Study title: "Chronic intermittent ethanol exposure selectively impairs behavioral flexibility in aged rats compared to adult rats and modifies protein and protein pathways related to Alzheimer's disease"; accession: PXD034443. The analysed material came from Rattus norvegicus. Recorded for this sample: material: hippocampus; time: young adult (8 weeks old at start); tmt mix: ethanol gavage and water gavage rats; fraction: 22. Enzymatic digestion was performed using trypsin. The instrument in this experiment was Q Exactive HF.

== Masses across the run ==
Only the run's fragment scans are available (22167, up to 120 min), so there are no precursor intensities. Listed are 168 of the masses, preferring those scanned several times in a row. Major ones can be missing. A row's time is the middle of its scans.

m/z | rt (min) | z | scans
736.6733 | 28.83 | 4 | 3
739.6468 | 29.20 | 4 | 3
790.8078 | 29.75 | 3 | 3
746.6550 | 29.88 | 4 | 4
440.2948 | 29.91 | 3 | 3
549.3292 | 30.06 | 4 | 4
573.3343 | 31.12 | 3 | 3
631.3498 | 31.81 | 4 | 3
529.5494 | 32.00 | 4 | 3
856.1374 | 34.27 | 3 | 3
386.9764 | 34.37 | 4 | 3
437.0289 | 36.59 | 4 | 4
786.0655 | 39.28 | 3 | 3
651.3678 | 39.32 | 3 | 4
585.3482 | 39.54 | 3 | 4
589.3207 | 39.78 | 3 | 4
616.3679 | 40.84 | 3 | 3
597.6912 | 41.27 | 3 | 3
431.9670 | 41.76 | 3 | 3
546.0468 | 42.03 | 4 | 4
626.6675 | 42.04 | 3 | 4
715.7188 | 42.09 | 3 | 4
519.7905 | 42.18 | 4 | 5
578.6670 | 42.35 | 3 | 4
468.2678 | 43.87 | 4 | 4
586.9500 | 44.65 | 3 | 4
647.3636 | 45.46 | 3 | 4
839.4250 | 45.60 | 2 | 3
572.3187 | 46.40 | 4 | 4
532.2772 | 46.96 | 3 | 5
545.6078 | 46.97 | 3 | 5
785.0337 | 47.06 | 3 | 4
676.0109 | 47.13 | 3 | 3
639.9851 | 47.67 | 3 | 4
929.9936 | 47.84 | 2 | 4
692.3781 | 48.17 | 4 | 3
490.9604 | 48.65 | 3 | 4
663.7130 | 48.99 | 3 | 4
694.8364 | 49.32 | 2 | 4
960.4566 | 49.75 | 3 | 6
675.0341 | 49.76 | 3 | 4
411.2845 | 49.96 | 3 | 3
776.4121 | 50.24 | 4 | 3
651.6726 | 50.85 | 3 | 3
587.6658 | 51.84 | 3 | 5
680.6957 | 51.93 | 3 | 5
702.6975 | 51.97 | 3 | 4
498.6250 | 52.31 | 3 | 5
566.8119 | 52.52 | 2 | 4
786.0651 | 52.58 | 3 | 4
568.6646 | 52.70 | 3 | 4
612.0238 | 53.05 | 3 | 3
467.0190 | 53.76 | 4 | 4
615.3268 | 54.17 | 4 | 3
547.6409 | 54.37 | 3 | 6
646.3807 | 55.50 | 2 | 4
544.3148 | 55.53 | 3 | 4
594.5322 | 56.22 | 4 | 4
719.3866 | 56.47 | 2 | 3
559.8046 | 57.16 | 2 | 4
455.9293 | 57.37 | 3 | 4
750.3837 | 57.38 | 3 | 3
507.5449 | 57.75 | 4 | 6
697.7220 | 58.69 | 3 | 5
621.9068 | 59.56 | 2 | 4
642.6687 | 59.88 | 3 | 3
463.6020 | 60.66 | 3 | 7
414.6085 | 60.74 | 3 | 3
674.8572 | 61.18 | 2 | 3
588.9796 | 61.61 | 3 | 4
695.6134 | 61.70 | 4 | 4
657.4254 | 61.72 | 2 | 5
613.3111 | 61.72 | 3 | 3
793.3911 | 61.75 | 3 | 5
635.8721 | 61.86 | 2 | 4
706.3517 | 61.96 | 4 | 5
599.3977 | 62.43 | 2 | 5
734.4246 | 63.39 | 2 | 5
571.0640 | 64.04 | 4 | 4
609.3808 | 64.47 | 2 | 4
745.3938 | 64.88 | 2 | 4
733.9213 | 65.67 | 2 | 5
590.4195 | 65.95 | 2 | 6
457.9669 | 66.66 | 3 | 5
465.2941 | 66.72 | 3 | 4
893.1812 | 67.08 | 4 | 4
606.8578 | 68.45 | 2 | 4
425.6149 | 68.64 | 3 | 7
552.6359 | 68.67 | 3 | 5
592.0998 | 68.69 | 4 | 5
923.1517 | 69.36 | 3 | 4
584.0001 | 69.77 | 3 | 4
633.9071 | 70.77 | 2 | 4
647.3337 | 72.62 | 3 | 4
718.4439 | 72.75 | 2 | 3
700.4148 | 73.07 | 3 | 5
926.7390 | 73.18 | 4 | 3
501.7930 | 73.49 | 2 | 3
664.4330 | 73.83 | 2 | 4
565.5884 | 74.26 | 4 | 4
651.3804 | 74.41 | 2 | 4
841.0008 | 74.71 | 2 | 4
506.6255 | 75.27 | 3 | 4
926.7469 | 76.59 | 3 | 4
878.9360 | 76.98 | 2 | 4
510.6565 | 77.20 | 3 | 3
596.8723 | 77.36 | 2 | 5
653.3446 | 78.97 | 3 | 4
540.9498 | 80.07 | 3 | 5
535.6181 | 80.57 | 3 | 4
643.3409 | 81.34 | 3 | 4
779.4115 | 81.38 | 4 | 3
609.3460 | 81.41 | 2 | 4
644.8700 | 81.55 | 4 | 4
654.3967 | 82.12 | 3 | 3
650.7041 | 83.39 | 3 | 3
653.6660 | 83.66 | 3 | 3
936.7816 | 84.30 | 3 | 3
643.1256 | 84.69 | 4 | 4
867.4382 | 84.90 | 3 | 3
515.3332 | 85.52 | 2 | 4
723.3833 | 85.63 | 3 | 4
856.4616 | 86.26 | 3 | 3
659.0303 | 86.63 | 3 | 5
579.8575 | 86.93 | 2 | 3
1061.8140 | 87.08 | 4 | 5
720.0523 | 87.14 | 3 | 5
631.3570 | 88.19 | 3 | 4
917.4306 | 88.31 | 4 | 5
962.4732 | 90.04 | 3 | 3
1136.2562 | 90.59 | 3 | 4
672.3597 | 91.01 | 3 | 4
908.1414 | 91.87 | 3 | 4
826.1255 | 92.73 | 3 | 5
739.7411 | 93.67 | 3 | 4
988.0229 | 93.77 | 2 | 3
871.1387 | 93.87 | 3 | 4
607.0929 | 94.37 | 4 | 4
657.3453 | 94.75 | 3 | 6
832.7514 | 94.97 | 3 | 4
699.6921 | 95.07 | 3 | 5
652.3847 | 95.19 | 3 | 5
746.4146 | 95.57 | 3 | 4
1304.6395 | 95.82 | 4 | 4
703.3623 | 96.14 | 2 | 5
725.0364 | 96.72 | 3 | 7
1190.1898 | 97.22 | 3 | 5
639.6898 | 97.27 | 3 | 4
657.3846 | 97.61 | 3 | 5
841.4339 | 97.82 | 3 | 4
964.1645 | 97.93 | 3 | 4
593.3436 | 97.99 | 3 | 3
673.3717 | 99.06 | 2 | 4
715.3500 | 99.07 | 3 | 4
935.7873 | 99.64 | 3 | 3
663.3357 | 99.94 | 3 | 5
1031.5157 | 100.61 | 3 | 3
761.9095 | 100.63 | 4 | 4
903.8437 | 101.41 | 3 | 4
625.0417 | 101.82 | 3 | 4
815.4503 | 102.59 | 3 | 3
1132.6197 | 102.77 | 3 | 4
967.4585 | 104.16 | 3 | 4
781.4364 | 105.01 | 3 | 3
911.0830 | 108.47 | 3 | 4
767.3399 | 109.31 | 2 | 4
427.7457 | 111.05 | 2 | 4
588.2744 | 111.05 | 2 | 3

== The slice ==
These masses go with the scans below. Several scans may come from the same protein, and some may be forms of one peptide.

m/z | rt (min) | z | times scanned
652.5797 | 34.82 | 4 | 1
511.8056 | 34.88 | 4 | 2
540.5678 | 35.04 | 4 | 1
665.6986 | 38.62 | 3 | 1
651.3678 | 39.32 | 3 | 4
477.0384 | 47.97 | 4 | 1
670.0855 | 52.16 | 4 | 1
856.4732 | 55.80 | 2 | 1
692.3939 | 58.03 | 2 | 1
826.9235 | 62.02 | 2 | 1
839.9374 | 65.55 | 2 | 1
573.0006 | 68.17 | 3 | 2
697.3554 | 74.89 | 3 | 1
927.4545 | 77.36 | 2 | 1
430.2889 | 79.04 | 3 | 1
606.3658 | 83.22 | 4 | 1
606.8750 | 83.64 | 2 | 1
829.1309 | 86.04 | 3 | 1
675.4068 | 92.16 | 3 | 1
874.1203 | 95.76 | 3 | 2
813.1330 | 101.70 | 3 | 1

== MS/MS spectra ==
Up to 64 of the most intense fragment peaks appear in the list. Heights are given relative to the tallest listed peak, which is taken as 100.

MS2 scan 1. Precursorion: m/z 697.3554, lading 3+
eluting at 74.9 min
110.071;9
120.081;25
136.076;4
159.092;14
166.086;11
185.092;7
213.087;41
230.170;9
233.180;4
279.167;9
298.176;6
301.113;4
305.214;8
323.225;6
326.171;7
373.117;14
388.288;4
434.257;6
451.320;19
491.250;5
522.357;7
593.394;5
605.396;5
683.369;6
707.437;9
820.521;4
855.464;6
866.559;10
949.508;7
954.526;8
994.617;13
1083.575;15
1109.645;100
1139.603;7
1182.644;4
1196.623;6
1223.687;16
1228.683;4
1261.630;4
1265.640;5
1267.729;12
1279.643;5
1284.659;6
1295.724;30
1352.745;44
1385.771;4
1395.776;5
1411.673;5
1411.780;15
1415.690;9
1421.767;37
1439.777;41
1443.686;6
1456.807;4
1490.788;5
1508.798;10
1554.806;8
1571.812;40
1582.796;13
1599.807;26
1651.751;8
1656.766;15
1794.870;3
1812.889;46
Possible sequences:
1. [TMTpro]-EK[TMTpro]QDWGSC[Carbamidomethyl]PDIF	0.99
Protein: Oxysterol-binding protein (Osbp, D4A9D8)
Peak labels:
- 1109.645: b4
- 1352.745: b6
- 1439.777: b7
- 213.087: internal-PD
- 1571.812: a8
- 1421.767: b7-H2O
- 1295.724: b5
- 1599.807: b8
- 120.081: imm(F)
- 1411.780: a7
- 159.092: imm(W)
- 373.117: internal-C[Carbamidomethyl]PD
- 994.617: b3
- 1267.729: a5
- 166.086: y1
- 866.559: b2
- 279.167: y2
- 305.214: cleaved tag
- 185.092: internal-PD-CO
- 326.171: internal-PDI
- 434.257: b1
- 491.250: y4
- 1794.870: b10-NH3

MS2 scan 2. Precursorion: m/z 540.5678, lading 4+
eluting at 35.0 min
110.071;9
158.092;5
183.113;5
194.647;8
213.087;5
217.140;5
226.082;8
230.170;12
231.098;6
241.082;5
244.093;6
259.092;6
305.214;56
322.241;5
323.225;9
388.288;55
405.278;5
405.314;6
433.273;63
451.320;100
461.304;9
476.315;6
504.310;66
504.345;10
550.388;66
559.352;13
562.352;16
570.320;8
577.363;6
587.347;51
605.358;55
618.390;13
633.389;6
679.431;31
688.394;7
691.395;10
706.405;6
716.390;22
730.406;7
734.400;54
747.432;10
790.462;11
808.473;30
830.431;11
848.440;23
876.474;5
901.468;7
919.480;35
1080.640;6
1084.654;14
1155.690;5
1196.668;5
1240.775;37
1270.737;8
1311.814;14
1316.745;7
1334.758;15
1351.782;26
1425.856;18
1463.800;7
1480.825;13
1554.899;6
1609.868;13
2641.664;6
Possible sequences:
1. [TMTpro]-QATENAK[TMTpro]EEVK[TMTpro]	0.99
Protein: Elongation factor 1-gamma (Eef1g, Q68FR6)
Peak labels:
- 451.320: y1
- 550.388: y2
- 504.310: b2
- 433.273: b1
- 305.214: cleaved tag
- 605.358: b3
- 734.400: b4
- 587.347: b3-H2O
- 1240.775: y5
- 919.480: b6
- 679.431: y3
- 808.473: y4
- 1351.782: b7
- 848.440: b5
- 716.390: b4-H2O
- 1425.856: y7
- 562.352: internal-K[TMTpro]E
- 1334.758: b7-NH3
- 1311.814: y6
- 1609.868: b9
- 618.390: internal-NAK[TMTpro]
- 1480.825: b8
- 790.462: y4-H2O
- 830.431: b5-H2O
- 504.345: internal-AK[TMTpro]
- 747.432: internal-ENAK[TMTpro]
- 691.395: internal-K[TMTpro]EE
- 226.082: internal-EN-H2O
- 901.468: b6-H2O
- 1463.800: b8-NH3
- 231.098: internal-TE
- 577.363: a3
- 633.389: internal-AK[TMTpro]E
- 706.405: a4
- 259.092: internal-EE
- 244.093: internal-EN
- 476.315: a2
- 1554.899: y8
- 241.082: internal-EE-H2O
- 213.087: internal-TE-H2O
- 405.278: a1

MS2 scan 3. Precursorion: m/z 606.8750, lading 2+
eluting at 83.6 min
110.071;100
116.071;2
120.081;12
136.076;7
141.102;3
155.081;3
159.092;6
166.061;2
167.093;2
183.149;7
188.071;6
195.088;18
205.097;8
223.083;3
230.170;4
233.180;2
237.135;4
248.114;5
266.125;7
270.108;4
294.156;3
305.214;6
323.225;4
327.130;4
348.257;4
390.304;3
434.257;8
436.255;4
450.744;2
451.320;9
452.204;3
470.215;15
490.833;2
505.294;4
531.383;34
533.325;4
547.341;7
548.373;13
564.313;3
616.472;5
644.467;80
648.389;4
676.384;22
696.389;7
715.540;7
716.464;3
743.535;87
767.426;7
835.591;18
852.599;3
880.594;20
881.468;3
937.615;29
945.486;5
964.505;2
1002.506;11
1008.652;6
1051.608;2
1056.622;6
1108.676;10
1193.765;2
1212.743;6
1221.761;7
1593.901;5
Possible sequences:
1. [TMTpro]-LLLVHGAW	0.98
Protein: Phospholipid-transporting ATPase (Atp8a2, A0A8I5ZQP3)
Peak labels:
- 110.071: imm(H)
- 743.535: b4
- 644.467: b3
- 531.383: b2
- 937.615: b6
- 880.594: b5
- 195.088: internal-HG
- 470.215: y4
- 205.097: y1
- 715.540: a4
- 266.125: internal-HGA
- 159.092: imm(W)
- 305.214: cleaved tag
- 1212.743: precursor
- 1008.652: b7
- 616.472: a3
- 237.135: internal-VH
- 390.304: a1
- 852.599: a5
- 294.156: internal-VHG
- 452.204: y4-H2O
- 167.093: internal-HG-CO

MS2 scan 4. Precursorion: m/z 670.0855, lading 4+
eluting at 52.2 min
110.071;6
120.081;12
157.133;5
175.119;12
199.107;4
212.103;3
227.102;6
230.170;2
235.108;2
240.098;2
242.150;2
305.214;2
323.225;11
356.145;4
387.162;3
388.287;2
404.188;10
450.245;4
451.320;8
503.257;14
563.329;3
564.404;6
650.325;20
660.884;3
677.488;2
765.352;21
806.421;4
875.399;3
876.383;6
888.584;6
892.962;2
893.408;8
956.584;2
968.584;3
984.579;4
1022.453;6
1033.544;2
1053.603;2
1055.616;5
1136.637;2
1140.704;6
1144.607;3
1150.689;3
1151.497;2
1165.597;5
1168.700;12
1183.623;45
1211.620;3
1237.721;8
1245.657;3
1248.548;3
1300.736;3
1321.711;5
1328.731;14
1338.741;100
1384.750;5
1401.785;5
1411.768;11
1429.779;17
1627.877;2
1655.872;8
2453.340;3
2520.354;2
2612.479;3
Possible sequences:
1. [TMTpro]-ALGAHLTSIC[Carbamidomethyl]TPEEQDFVNDR	0.99
Protein: Brevican core protein (Bcan, P55068)
Peak labels:
- 765.352: y6
- 650.325: y5
- 1429.779: b11
- 1328.731: b10
- 503.257: y4
- 120.081: imm(F)
- 175.119: y1
- 1168.700: b9
- 1411.768: b11-H2O
- 404.188: y3
- 893.408: y7
- 1655.872: b13
- 110.071: imm(H)
- 227.102: internal-PE
- 1140.704: a9
- 1022.453: y8
- 876.383: y7-NH3
- 1055.616: b8
- 1401.785: a11
- 199.107: internal-TP
- 356.145: internal-PEE
- 1150.689: b9-H2O
- 1300.736: a10
- 875.399: y7-H2O
- 1248.548: y10
- 387.162: y3-NH3
- 968.584: b7
- 305.214: cleaved tag
- 1151.497: y9
- 1627.877: a13
- 242.150: internal-LGA
- 892.962: b14^2

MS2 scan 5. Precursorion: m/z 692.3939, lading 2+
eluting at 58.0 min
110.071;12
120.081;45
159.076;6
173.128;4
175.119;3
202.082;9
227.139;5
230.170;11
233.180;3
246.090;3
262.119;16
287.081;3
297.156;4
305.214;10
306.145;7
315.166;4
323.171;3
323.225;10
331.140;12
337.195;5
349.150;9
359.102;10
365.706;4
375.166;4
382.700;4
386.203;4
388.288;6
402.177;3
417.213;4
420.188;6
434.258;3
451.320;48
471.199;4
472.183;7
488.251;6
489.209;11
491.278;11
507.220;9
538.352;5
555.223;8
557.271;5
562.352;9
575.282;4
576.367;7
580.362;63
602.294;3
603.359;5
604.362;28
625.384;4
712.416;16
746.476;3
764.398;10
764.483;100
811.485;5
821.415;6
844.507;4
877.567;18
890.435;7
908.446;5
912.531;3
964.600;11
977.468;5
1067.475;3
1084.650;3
Possible sequences:
1. SAFNSIAIEK[TMTpro]	0.99
Protein: Oxysterol-binding protein (Osbpl6, A6HMH4)
Peak labels:
- 764.483: y4
- 580.362: y2
- 451.320: y1
- 120.081: imm(F)
- 877.567: y5
- 262.119: internal-FN
- 331.140: internal-FNS-H2O
- 964.600: y6
- 489.209: b5-H2O
- 305.214: cleaved tag
- 349.150: internal-FNS
- 562.352: y2-H2O
- 507.220: b5
- 202.082: internal-NS
- 306.145: b3
- 420.188: b4
- 159.076: b2
- 297.156: internal-NSI-H2O
- 315.166: internal-NSI
- 386.203: internal-NSIA
- 402.177: b4-H2O
- 602.294: b6-H2O
- 746.476: y4-H2O

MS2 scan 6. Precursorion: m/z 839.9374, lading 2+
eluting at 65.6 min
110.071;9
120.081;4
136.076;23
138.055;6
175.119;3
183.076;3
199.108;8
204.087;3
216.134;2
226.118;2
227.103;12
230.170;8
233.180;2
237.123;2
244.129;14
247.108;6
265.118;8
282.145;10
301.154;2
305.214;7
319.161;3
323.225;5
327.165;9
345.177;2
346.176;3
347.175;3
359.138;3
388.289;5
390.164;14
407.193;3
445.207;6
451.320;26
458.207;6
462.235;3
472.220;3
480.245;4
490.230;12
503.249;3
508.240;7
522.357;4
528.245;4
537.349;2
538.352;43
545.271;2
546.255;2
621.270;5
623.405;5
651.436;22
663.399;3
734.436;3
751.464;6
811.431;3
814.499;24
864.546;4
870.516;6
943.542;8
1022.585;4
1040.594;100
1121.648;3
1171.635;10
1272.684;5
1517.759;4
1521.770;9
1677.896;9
Possible sequences:
1. SGVYTMPEYLSK[TMTpro]	0.99
Protein: Sodium/myo-inositol cotransporter (Slc5a3, A0A8I6GM79)
Peak labels:
- 1040.594: y6
- 538.352: y2
- 451.320: y1
- 814.499: y4
- 136.076: imm(Y)
- 651.436: y3
- 244.129: b3
- 390.164: internal-PEY
- 227.103: internal-PE
- 490.230: b5-H2O
- 1171.635: y7
- 943.542: y5
- 265.118: internal-YT
- 199.108: internal-PE-CO
- 305.214: cleaved tag
- 508.240: b5
- 247.108: internal-YT-H2O
- 621.270: b6-H2O
- 1272.684: y8
- 1022.585: y6-H2O
- 480.245: a5
- 407.193: b4
- 503.249: internal-PEYL
- 237.123: internal-YT-CO
- 216.134: a3
- 226.118: b3-H2O

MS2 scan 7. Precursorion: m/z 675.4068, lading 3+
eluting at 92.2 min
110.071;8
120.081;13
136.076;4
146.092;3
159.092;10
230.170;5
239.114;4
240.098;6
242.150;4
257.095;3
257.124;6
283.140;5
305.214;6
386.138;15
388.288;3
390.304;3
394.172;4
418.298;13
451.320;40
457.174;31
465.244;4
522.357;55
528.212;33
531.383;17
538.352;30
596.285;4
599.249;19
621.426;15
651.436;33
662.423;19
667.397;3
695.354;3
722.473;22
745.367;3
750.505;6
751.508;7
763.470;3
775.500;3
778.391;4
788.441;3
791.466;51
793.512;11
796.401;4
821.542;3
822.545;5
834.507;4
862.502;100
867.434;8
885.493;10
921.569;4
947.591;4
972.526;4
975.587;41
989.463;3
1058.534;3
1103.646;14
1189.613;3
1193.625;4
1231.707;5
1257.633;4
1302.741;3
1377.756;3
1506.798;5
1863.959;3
Possible sequences:
1. [TMTpro]-IIMEAIQQATVAK[TMTpro]	0.99
Protein: Polyribonucleotide nucleotidyltransferase 1, mitochondrial (Pnpt1, G3V6G7)
Peak labels:
- 862.502: b5
- 522.357: y2
- 791.466: b4
- 975.587: b6
- 451.320: y1
- 722.473: y4
- 662.423: b3
- 531.383: b2
- 621.426: y3
- 1103.646: b7
- 418.298: b1
- 793.512: y5
- 257.124: internal-QQ
- 305.214: cleaved tag
- 1231.707: b8
- 242.150: internal-IQ
- 834.507: a5
- 921.569: y6
- 947.591: a6
- 1302.741: b9
- 763.470: a4
- 390.304: a1
- 775.500: y5-H2O

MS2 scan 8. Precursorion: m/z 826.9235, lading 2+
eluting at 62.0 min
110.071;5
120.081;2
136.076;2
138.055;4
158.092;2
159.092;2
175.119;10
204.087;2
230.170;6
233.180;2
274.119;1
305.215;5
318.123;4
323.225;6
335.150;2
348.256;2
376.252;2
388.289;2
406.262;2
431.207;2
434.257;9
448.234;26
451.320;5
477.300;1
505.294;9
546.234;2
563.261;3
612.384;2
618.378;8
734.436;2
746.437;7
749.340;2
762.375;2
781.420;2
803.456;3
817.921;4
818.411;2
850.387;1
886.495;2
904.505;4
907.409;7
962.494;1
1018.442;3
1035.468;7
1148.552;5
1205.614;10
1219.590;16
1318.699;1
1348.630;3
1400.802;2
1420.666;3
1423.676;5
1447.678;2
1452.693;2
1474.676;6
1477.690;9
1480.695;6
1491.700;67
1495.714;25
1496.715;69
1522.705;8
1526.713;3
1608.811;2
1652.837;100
Possible sequences:
1. [TMTpro]-EAIQGTWDLC[Carbamidomethyl]R	0.99
Protein: Hermansky-Pudlak syndrome 5 protein homolog (Saa4, Q7TMC3)
Peak labels:
- 1652.837: precursor
- 448.234: y3
- 1219.590: y10
- 175.119: y1
- 1205.614: b8
- 434.257: b1
- 505.294: b2
- 618.378: b3
- 907.409: y7
- 746.437: b4
- 1035.468: y8
- 1148.552: y9
- 305.215: cleaved tag
- 817.921: precursor-H2O^2
- 318.123: y2-NH3
- 904.505: b6
- 1018.442: y8-NH3
- 803.456: b5
- 563.261: y4
- 159.092: imm(W)
- 749.340: y5
- 818.411: precursor-NH3^2
- 335.150: y2
- 406.262: a1
- 431.207: y3-NH3
- 158.092: y1-NH3
- 546.234: y4-NH3
- 886.495: b6-H2O
- 1318.699: b9
- 477.300: a2
- 850.387: y6

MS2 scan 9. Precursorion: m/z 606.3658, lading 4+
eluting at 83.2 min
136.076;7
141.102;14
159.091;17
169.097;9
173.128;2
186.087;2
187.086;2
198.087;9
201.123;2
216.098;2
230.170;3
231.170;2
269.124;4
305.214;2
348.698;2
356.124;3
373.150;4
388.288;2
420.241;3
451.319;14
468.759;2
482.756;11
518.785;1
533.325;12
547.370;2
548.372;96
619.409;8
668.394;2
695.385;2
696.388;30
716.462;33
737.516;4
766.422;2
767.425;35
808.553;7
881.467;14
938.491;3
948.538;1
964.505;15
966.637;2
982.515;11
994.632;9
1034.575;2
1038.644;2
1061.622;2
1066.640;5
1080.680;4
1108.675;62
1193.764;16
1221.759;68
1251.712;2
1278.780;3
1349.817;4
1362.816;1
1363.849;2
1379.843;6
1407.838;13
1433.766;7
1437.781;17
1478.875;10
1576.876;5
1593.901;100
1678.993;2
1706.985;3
Possible sequences:
1. [TMTpro]-K[TMTpro]AWNIWADIPAPK[TMTpro]	0.99
Protein: Alpha-aminoadipic semialdehyde dehydrogenase (Aldh7a1, Q64057)
Peak labels:
- 1593.901: b8
- 548.372: y2
- 1221.759: b5
- 1108.675: b4
- 716.462: y4
- 159.091: imm(W)
- 1193.764: a5
- 451.319: y1
- 141.102: internal-PA-CO
- 1407.838: b6
- 1478.875: b7
- 169.097: internal-PA
- 994.632: b3
- 619.409: y3
- 808.553: b2
- 1379.843: a6
- 1576.876: b8-NH3
- 373.150: internal-WAD
- 737.516: b1
- 1080.680: a4
- 1706.985: b9
- 1678.993: a9
- 305.214: cleaved tag
- 966.637: a3

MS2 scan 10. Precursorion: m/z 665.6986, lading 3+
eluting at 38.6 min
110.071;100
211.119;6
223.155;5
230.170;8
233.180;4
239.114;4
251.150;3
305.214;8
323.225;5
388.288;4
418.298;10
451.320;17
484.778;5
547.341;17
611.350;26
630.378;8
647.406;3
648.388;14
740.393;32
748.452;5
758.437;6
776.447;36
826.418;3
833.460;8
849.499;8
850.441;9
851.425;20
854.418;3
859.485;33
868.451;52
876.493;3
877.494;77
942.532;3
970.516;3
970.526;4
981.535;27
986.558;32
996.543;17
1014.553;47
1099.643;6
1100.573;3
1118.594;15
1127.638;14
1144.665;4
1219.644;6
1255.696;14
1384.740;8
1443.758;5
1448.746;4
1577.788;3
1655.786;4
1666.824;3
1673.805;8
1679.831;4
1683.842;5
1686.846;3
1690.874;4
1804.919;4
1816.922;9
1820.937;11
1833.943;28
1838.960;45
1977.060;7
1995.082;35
Possible sequences:
1. [TMTpro]-LETQTHIQEC[Carbamidomethyl]K[TMTpro]	0.99
Protein: Mucolipin TRP cation channel 1 (Mcoln1, D3ZRF9)
Peak labels:
- 110.071: imm(H)
- 877.494: b5
- 868.451: y4
- 1014.553: b6
- 776.447: b4
- 1995.082: precursor
- 859.485: b5-H2O
- 740.393: y3
- 986.558: a6
- 981.535: y5
- 611.350: y2
- 851.425: y4-NH3
- 996.543: b6-H2O
- 547.341: b2
- 451.320: y1
- 1118.594: y6
- 1127.638: b7
- 648.388: b3
- 1255.696: b8
- 418.298: b1
- 850.441: y4-H2O
- 1384.740: b9
- 849.499: a5
- 305.214: cleaved tag
- 630.378: b3-H2O
- 758.437: b4-H2O
- 1099.643: a7
- 211.119: internal-TH-CO
- 1219.644: y7
- 748.452: a4
- 223.155: internal-HI-CO
- 1448.746: y9
- 239.114: internal-TH
- 251.150: internal-HI
- 1577.788: y10

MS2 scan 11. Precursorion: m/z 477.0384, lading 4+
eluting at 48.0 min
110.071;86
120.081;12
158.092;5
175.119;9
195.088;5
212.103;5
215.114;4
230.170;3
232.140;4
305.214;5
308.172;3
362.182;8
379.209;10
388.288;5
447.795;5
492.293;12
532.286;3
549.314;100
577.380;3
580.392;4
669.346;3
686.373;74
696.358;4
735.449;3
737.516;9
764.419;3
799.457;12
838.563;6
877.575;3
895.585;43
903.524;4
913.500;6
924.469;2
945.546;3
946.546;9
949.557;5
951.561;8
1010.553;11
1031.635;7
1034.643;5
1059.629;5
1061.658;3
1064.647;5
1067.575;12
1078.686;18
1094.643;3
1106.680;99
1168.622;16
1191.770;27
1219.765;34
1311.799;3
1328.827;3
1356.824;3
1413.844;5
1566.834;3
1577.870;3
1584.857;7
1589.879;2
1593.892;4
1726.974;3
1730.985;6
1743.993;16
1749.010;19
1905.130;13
Possible sequences:
1. [TMTpro]-K[TMTpro]TGPNLHGLFGR	0.99
Protein: Cytochrome c, somatic (Cycs, P62898)
Peak labels:
- 549.314: y5
- 1106.680: b5
- 110.071: imm(H)
- 686.373: y6
- 895.585: b3
- 1219.765: b6
- 1191.770: a6
- 1078.686: a5
- 1168.622: y11
- 1905.130: precursor
- 799.457: y7
- 492.293: y4
- 120.081: imm(F)
- 1067.575: y10
- 1010.553: y9
- 379.209: y3
- 737.516: b1
- 175.119: y1
- 362.182: y3-NH3
- 838.563: b2
- 913.500: y8
- 1413.844: b8
- 158.092: y1-NH3
- 195.088: internal-HG
- 305.214: cleaved tag
- 212.103: internal-PN
- 232.140: y2
- 215.114: y2-NH3
- 669.346: y6-NH3
- 877.575: b3-H2O
- 532.286: y5-NH3
- 308.172: internal-LHG
- 1328.827: a7
- 1356.824: b7

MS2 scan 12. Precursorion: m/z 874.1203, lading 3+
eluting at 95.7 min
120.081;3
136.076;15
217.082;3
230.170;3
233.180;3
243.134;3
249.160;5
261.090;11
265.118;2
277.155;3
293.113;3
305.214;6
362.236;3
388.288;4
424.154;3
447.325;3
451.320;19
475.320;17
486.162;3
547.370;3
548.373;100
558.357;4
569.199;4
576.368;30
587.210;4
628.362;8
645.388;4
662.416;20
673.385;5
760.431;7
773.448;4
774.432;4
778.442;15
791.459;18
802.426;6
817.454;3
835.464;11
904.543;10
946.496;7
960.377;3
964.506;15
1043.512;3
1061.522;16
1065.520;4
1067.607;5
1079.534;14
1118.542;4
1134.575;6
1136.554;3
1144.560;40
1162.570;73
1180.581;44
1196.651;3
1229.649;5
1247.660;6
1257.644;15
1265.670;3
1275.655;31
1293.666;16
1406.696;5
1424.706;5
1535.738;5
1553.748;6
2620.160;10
Possible sequences:
1. [TMTpro]-GITW[Oxidation]GEDTLMEYLENPK[TMTpro]	0.99
Protein: Cytochrome c, somatic (Cycs, P62898)
Peak labels:
- 548.373: y2
- 1162.570: b8-H2O
- 1180.581: b8
- 1275.655: b9-H2O
- 576.368: b3
- 662.416: y3
- 451.320: y1
- 791.459: y4
- 475.320: b2
- 1061.522: b7-H2O
- 1293.666: b9
- 136.076: imm(Y)
- 964.506: b6
- 778.442: b4
- 1079.534: b7
- 261.090: internal-ME
- 835.464: b5
- 904.543: y5
- 946.496: b6-H2O
- 760.431: b4-H2O
- 1553.748: b11
- 305.214: cleaved tag
- 1535.738: b11-H2O
- 1067.607: y6
- 249.160: internal-YL-CO
- 1406.696: b10-H2O
- 1424.706: b10
- 558.357: b3-H2O
- 773.448: y4-H2O
- 774.432: y4-NH3
- 645.388: y3-NH3
- 424.154: internal-MEY
- 362.236: b1
- 817.454: b5-H2O
- 277.155: internal-YL
- 243.134: internal-LE
- 217.082: internal-DT
- 1196.651: y7
- 293.113: internal-EY
- 1265.670: a9
- 447.325: a2
- 265.118: internal-EY-CO

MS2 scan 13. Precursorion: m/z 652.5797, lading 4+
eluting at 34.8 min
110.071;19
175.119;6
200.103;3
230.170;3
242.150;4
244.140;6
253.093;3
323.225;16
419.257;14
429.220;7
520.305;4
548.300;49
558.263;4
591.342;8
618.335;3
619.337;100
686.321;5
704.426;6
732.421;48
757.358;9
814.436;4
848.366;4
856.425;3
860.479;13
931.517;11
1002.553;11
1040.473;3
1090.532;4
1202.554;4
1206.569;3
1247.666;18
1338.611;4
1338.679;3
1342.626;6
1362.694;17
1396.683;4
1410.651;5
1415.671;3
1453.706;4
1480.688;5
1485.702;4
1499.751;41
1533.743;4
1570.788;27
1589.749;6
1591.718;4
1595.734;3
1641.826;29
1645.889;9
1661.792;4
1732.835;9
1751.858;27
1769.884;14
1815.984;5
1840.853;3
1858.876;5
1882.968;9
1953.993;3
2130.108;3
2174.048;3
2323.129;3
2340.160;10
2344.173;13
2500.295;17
Possible sequences: no reliable match

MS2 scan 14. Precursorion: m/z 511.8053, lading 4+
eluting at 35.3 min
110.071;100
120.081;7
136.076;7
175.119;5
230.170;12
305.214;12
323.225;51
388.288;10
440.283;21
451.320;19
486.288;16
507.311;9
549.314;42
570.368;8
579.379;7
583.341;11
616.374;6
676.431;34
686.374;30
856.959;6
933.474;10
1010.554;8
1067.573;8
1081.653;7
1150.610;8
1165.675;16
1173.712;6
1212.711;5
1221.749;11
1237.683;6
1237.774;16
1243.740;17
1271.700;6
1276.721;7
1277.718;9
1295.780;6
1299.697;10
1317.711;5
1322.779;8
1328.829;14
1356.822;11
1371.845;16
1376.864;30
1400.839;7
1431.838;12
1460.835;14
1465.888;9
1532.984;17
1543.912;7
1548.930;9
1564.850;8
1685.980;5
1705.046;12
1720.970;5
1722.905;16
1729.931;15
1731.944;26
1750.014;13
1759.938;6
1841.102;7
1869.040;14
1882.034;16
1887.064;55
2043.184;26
Possible sequences:
1. [TMTpro]-HK[TMTpro]TGPNLHGLFGR selected as M+2	0.99
Protein: Cytochrome c, somatic (Cycs, P62898)
Peak labels:
- 110.071: imm(H)
- 549.314: y5
- 686.374: y6
- 1243.740: b6
- 1328.829: a7
- 305.214: cleaved tag
- 1356.822: b7
- 1067.573: y10
- 1010.554: y9
- 1150.610: y11-H2O
- 120.081: imm(F)
- 175.119: y1

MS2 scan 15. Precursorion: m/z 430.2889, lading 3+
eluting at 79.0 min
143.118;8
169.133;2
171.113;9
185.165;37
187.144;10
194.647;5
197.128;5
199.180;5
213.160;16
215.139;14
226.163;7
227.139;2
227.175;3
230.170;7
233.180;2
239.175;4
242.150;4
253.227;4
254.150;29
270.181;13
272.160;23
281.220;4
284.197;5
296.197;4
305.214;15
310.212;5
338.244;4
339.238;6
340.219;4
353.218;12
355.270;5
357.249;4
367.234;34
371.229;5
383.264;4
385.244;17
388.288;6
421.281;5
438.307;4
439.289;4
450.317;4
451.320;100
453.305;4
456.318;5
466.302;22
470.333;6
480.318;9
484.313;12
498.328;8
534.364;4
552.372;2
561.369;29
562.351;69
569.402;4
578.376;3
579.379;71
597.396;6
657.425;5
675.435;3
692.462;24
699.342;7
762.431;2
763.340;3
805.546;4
Possible sequences: no peptide assigned

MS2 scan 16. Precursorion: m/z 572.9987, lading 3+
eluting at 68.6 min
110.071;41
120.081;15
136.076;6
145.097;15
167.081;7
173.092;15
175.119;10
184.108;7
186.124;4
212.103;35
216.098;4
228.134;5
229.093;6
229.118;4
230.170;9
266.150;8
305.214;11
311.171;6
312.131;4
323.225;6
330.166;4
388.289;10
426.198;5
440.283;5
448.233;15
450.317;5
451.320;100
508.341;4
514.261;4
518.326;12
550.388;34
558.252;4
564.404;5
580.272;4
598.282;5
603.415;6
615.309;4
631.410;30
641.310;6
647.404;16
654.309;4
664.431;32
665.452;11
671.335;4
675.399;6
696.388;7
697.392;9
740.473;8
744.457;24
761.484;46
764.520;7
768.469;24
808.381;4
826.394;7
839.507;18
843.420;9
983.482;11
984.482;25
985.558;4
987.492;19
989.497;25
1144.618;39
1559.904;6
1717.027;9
Possible sequences:
1. TALNNTLDLPNVK[TMTpro]	0.99
Protein: WASH complex subunit 5 (Washc5, A0A8I6AFP0)
Peak labels:
- 451.320: y1
- 761.484: y4
- 550.388: y2
- 664.431: y3
- 744.457: y4-NH3
- 647.404: y3-NH3
- 173.092: b2
- 145.097: a2
- 305.214: cleaved tag
- 843.420: b8
- 826.394: b8-NH3
- 311.171: internal-PNV
- 598.282: b6-NH3
- 615.309: b6
- 330.166: internal-TLD
- 514.261: b5

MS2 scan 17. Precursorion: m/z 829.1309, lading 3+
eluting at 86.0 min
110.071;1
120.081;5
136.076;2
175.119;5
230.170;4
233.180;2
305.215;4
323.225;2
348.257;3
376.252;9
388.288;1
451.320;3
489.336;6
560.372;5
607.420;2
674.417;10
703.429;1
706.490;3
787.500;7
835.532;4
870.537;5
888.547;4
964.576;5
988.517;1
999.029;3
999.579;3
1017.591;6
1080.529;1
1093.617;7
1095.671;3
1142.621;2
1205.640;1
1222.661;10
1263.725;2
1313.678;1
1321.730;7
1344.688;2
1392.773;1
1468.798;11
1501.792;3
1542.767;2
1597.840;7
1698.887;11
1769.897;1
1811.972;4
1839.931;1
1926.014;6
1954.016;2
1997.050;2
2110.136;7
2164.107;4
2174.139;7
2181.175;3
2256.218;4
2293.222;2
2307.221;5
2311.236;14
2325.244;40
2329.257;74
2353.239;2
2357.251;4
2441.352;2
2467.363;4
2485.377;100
Possible sequences:
1. [TMTpro]-ALANLTEFVEEEEVK[TMTpro]R	0.99
Protein: Protein tyrosine phosphatase domain-containing protein 1 (Ptpdc1, A6J6Y8)
Peak labels:
- 2485.377: precursor
- 1698.887: y11
- 1468.798: y9
- 674.417: b4
- 1222.661: y7
- 376.252: b1
- 2110.136: y15
- 1321.730: y8
- 1597.840: y10
- 787.500: b5
- 1093.617: y6
- 489.336: b2
- 1017.591: b7
- 1926.014: y13
- 175.119: y1
- 964.576: y5
- 120.081: imm(F)
- 560.372: b3
- 870.537: b6-H2O
- 1811.972: y12
- 888.547: b6
- 305.215: cleaved tag
- 835.532: y4
- 999.579: b7-H2O
- 348.257: a1
- 999.029: y14^2
- 706.490: y3
- 1997.050: y14
- 607.420: y2
- 1263.725: b9
- 1205.640: y7-NH3
- 1392.773: b10

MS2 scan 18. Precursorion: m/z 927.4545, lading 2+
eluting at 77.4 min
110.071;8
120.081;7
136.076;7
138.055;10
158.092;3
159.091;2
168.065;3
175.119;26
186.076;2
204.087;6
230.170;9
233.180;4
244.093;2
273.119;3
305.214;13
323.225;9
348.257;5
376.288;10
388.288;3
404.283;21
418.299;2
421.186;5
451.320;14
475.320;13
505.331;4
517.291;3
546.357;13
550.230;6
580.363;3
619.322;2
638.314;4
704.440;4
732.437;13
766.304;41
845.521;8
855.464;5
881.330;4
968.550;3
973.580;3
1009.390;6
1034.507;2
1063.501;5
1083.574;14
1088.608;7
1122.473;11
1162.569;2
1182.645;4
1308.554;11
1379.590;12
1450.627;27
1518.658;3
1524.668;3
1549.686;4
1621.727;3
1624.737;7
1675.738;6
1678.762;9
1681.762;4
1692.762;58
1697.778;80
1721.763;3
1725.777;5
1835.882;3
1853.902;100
Possible sequences:
1. [TMTpro]-VAAWLQDSEEMDR	0.99
Protein: Oxysterol-binding protein (Osbpl6, A6HMH4)
Peak labels:
- 1853.902: precursor
- 766.304: y6
- 1450.627: y12
- 175.119: y1
- 404.283: b1
- 546.357: b3
- 732.437: b4
- 475.320: b2
- 305.214: cleaved tag
- 1379.590: y11
- 1308.554: y10
- 1122.473: y9
- 376.288: a1
- 845.521: b5
- 1088.608: b7
- 550.230: y4
- 1009.390: y8
- 421.186: y3
- 881.330: y7
- 704.440: a4
- 973.580: b6
- 273.119: y2-NH3
- 158.092: y1-NH3
- 159.091: imm(W)

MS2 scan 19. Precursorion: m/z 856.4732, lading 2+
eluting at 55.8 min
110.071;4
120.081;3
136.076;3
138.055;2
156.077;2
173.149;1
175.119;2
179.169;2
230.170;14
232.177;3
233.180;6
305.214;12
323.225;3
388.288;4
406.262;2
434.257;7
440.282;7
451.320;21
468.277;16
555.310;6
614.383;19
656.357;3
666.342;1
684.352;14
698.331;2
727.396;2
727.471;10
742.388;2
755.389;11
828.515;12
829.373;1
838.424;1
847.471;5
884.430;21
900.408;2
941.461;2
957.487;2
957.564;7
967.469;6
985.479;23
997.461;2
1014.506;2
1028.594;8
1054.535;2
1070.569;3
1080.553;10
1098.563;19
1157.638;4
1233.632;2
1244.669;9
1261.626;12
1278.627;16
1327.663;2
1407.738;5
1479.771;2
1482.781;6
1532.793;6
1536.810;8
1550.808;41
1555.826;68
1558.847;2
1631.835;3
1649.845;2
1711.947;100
Possible sequences:
1. [TMTpro]-YSEAETLYK[TMTpro]	0.99
Protein: Kinesin light chain 4 (Klc4, Q5PQM2)
Peak labels:
- 1711.947: precursor
- 985.479: b6
- 451.320: y1
- 884.430: b5
- 1098.563: b7
- 614.383: y2
- 468.277: b1
- 684.352: b3
- 828.515: y4
- 305.214: cleaved tag
- 1261.626: b8
- 755.389: b4
- 727.471: y3
- 1080.553: b7-H2O
- 1244.669: y8
- 1028.594: y6
- 440.282: a1
- 957.564: y5
- 967.469: b6-H2O
- 555.310: b2
- 847.471: precursor-H2O^2
- 1157.638: y7
- 656.357: a3
- 1070.569: a7
- 136.076: imm(Y)
- 1233.632: a8
- 727.396: a4
- 957.487: a6
- 666.342: b3-H2O
Looks chimeric with: [TMTpro]-YDDMAAC[Carbamidomethyl]MK[TMTpro] (2+, m/z 856.92): b3 698.331, y3 742.388, b4 829.373, b5 900.408

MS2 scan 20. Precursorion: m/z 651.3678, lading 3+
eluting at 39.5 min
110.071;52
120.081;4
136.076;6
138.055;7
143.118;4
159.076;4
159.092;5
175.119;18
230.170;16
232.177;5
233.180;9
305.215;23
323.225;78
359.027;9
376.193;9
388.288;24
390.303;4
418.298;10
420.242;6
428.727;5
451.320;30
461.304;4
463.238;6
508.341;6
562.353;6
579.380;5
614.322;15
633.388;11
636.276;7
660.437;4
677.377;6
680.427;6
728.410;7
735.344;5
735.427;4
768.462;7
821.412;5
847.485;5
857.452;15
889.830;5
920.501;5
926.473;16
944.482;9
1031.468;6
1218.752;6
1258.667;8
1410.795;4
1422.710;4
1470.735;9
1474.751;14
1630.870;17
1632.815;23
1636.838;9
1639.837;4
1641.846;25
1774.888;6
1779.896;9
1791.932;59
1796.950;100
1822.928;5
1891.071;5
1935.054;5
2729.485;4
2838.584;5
Possible sequences:
1. [TMTpro]-DHGLESLQSTQK[TMTpro] selected as M+1	0.65
Protein: Hermansky-Pudlak syndrome 5 protein homolog (Saa4, Q7TMC3), if the peptide is right
Peak labels:
- 110.071: imm(H)
- 451.320: y1
- 305.215: cleaved tag
- 614.322: b3
- 562.353: y2-NH3
- 680.427: y3
- 420.242: b1
- 463.238: b6-H2O^2
- 428.727: b5^2
- 579.380: y2

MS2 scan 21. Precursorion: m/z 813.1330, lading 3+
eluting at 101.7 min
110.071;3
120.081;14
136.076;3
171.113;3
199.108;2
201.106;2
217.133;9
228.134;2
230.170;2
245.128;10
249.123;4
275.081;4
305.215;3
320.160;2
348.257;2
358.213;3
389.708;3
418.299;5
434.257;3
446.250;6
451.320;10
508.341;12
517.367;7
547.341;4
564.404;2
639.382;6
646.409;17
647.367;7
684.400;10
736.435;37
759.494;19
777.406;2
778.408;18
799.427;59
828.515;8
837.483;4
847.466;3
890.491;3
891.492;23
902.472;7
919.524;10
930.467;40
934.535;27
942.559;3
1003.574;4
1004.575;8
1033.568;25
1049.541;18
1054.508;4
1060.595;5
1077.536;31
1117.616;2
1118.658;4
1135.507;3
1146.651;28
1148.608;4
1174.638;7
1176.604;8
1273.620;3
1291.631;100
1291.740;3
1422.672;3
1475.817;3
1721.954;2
Possible sequences:
1. [TMTpro]-LVELC[Carbamidomethyl]NLPFLPTPMGK[TMTpro]	0.99
Protein: 2-hydroxyacyl-CoA lyase 1 (Hacl1, Q8CHM7)
Peak labels:
- 736.435: y4
- 1146.651: b7
- 934.535: y6
- 1033.568: b6
- 759.494: b4
- 646.409: b3
- 120.081: imm(F)
- 508.341: y2
- 919.524: b5
- 451.320: y1
- 517.367: b2
- 639.382: y3
- 418.299: b1
- 837.483: y5
- 1118.658: a7
- 358.213: internal-LPF
- 1291.740: y9
- 305.215: cleaved tag

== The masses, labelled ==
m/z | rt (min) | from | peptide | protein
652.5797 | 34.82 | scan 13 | unassigned | -
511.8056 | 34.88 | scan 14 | [TMTpro]-HK[TMTpro]TGPNLHGLFGR selected as M+2 | Cycs
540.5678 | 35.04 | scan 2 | [TMTpro]-QATENAK[TMTpro]EEVK[TMTpro] | Eef1g
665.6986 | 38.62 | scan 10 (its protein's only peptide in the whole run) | [TMTpro]-LETQTHIQEC[Carbamidomethyl]K[TMTpro] | Mcoln1 (rests on one peptide)
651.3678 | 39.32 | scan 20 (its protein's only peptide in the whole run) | [TMTpro]-DHGLESLQSTQK[TMTpro] selected as M+1 (uncertain) | Saa4, if the peptide is right (rests on one peptide)
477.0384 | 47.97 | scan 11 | [TMTpro]-K[TMTpro]TGPNLHGLFGR | Cycs
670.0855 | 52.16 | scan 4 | [TMTpro]-ALGAHLTSIC[Carbamidomethyl]TPEEQDFVNDR | Bcan
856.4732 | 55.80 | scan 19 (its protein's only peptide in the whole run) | [TMTpro]-YSEAETLYK[TMTpro] | Klc4 (rests on one peptide)
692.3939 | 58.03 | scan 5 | SAFNSIAIEK[TMTpro] | Osbpl6
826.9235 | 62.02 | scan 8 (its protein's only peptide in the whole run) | [TMTpro]-EAIQGTWDLC[Carbamidomethyl]R | Saa4 (rests on one peptide)
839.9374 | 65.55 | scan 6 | SGVYTMPEYLSK[TMTpro] | Slc5a3
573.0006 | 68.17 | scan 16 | TALNNTLDLPNVK[TMTpro] | Washc5
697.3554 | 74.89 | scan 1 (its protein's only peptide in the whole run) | [TMTpro]-EK[TMTpro]QDWGSC[Carbamidomethyl]PDIF | Osbp (rests on one peptide)
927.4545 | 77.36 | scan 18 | [TMTpro]-VAAWLQDSEEMDR | Osbpl6
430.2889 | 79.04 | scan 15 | unassigned | -
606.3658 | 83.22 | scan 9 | [TMTpro]-K[TMTpro]AWNIWADIPAPK[TMTpro] | Aldh7a1
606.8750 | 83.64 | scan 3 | [TMTpro]-LLLVHGAW | Atp8a2
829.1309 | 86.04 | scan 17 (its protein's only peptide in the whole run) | [TMTpro]-ALANLTEFVEEEEVK[TMTpro]R | Ptpdc1 (rests on one peptide)
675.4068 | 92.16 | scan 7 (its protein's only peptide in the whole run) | [TMTpro]-IIMEAIQQATVAK[TMTpro] | Pnpt1 (rests on one peptide)
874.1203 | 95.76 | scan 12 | [TMTpro]-GITW[Oxidation]GEDTLMEYLENPK[TMTpro] | Cycs
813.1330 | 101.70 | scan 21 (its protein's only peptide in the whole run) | [TMTpro]-LVELC[Carbamidomethyl]NLPFLPTPMGK[TMTpro] | Hacl1 (rests on one peptide)

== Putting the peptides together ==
- Scans 5 and 18: 2 peptides of Oxysterol-binding protein (Osbpl6, A6HMH4). These scans cover residues 248-260 and 391-400 of its 984 residues.
- Scans 11, 12 and 14: 3 peptides of Cytochrome c, somatic (Cycs, P62898). These scans cover residues 27-39 and 57-73 of its 105 residues.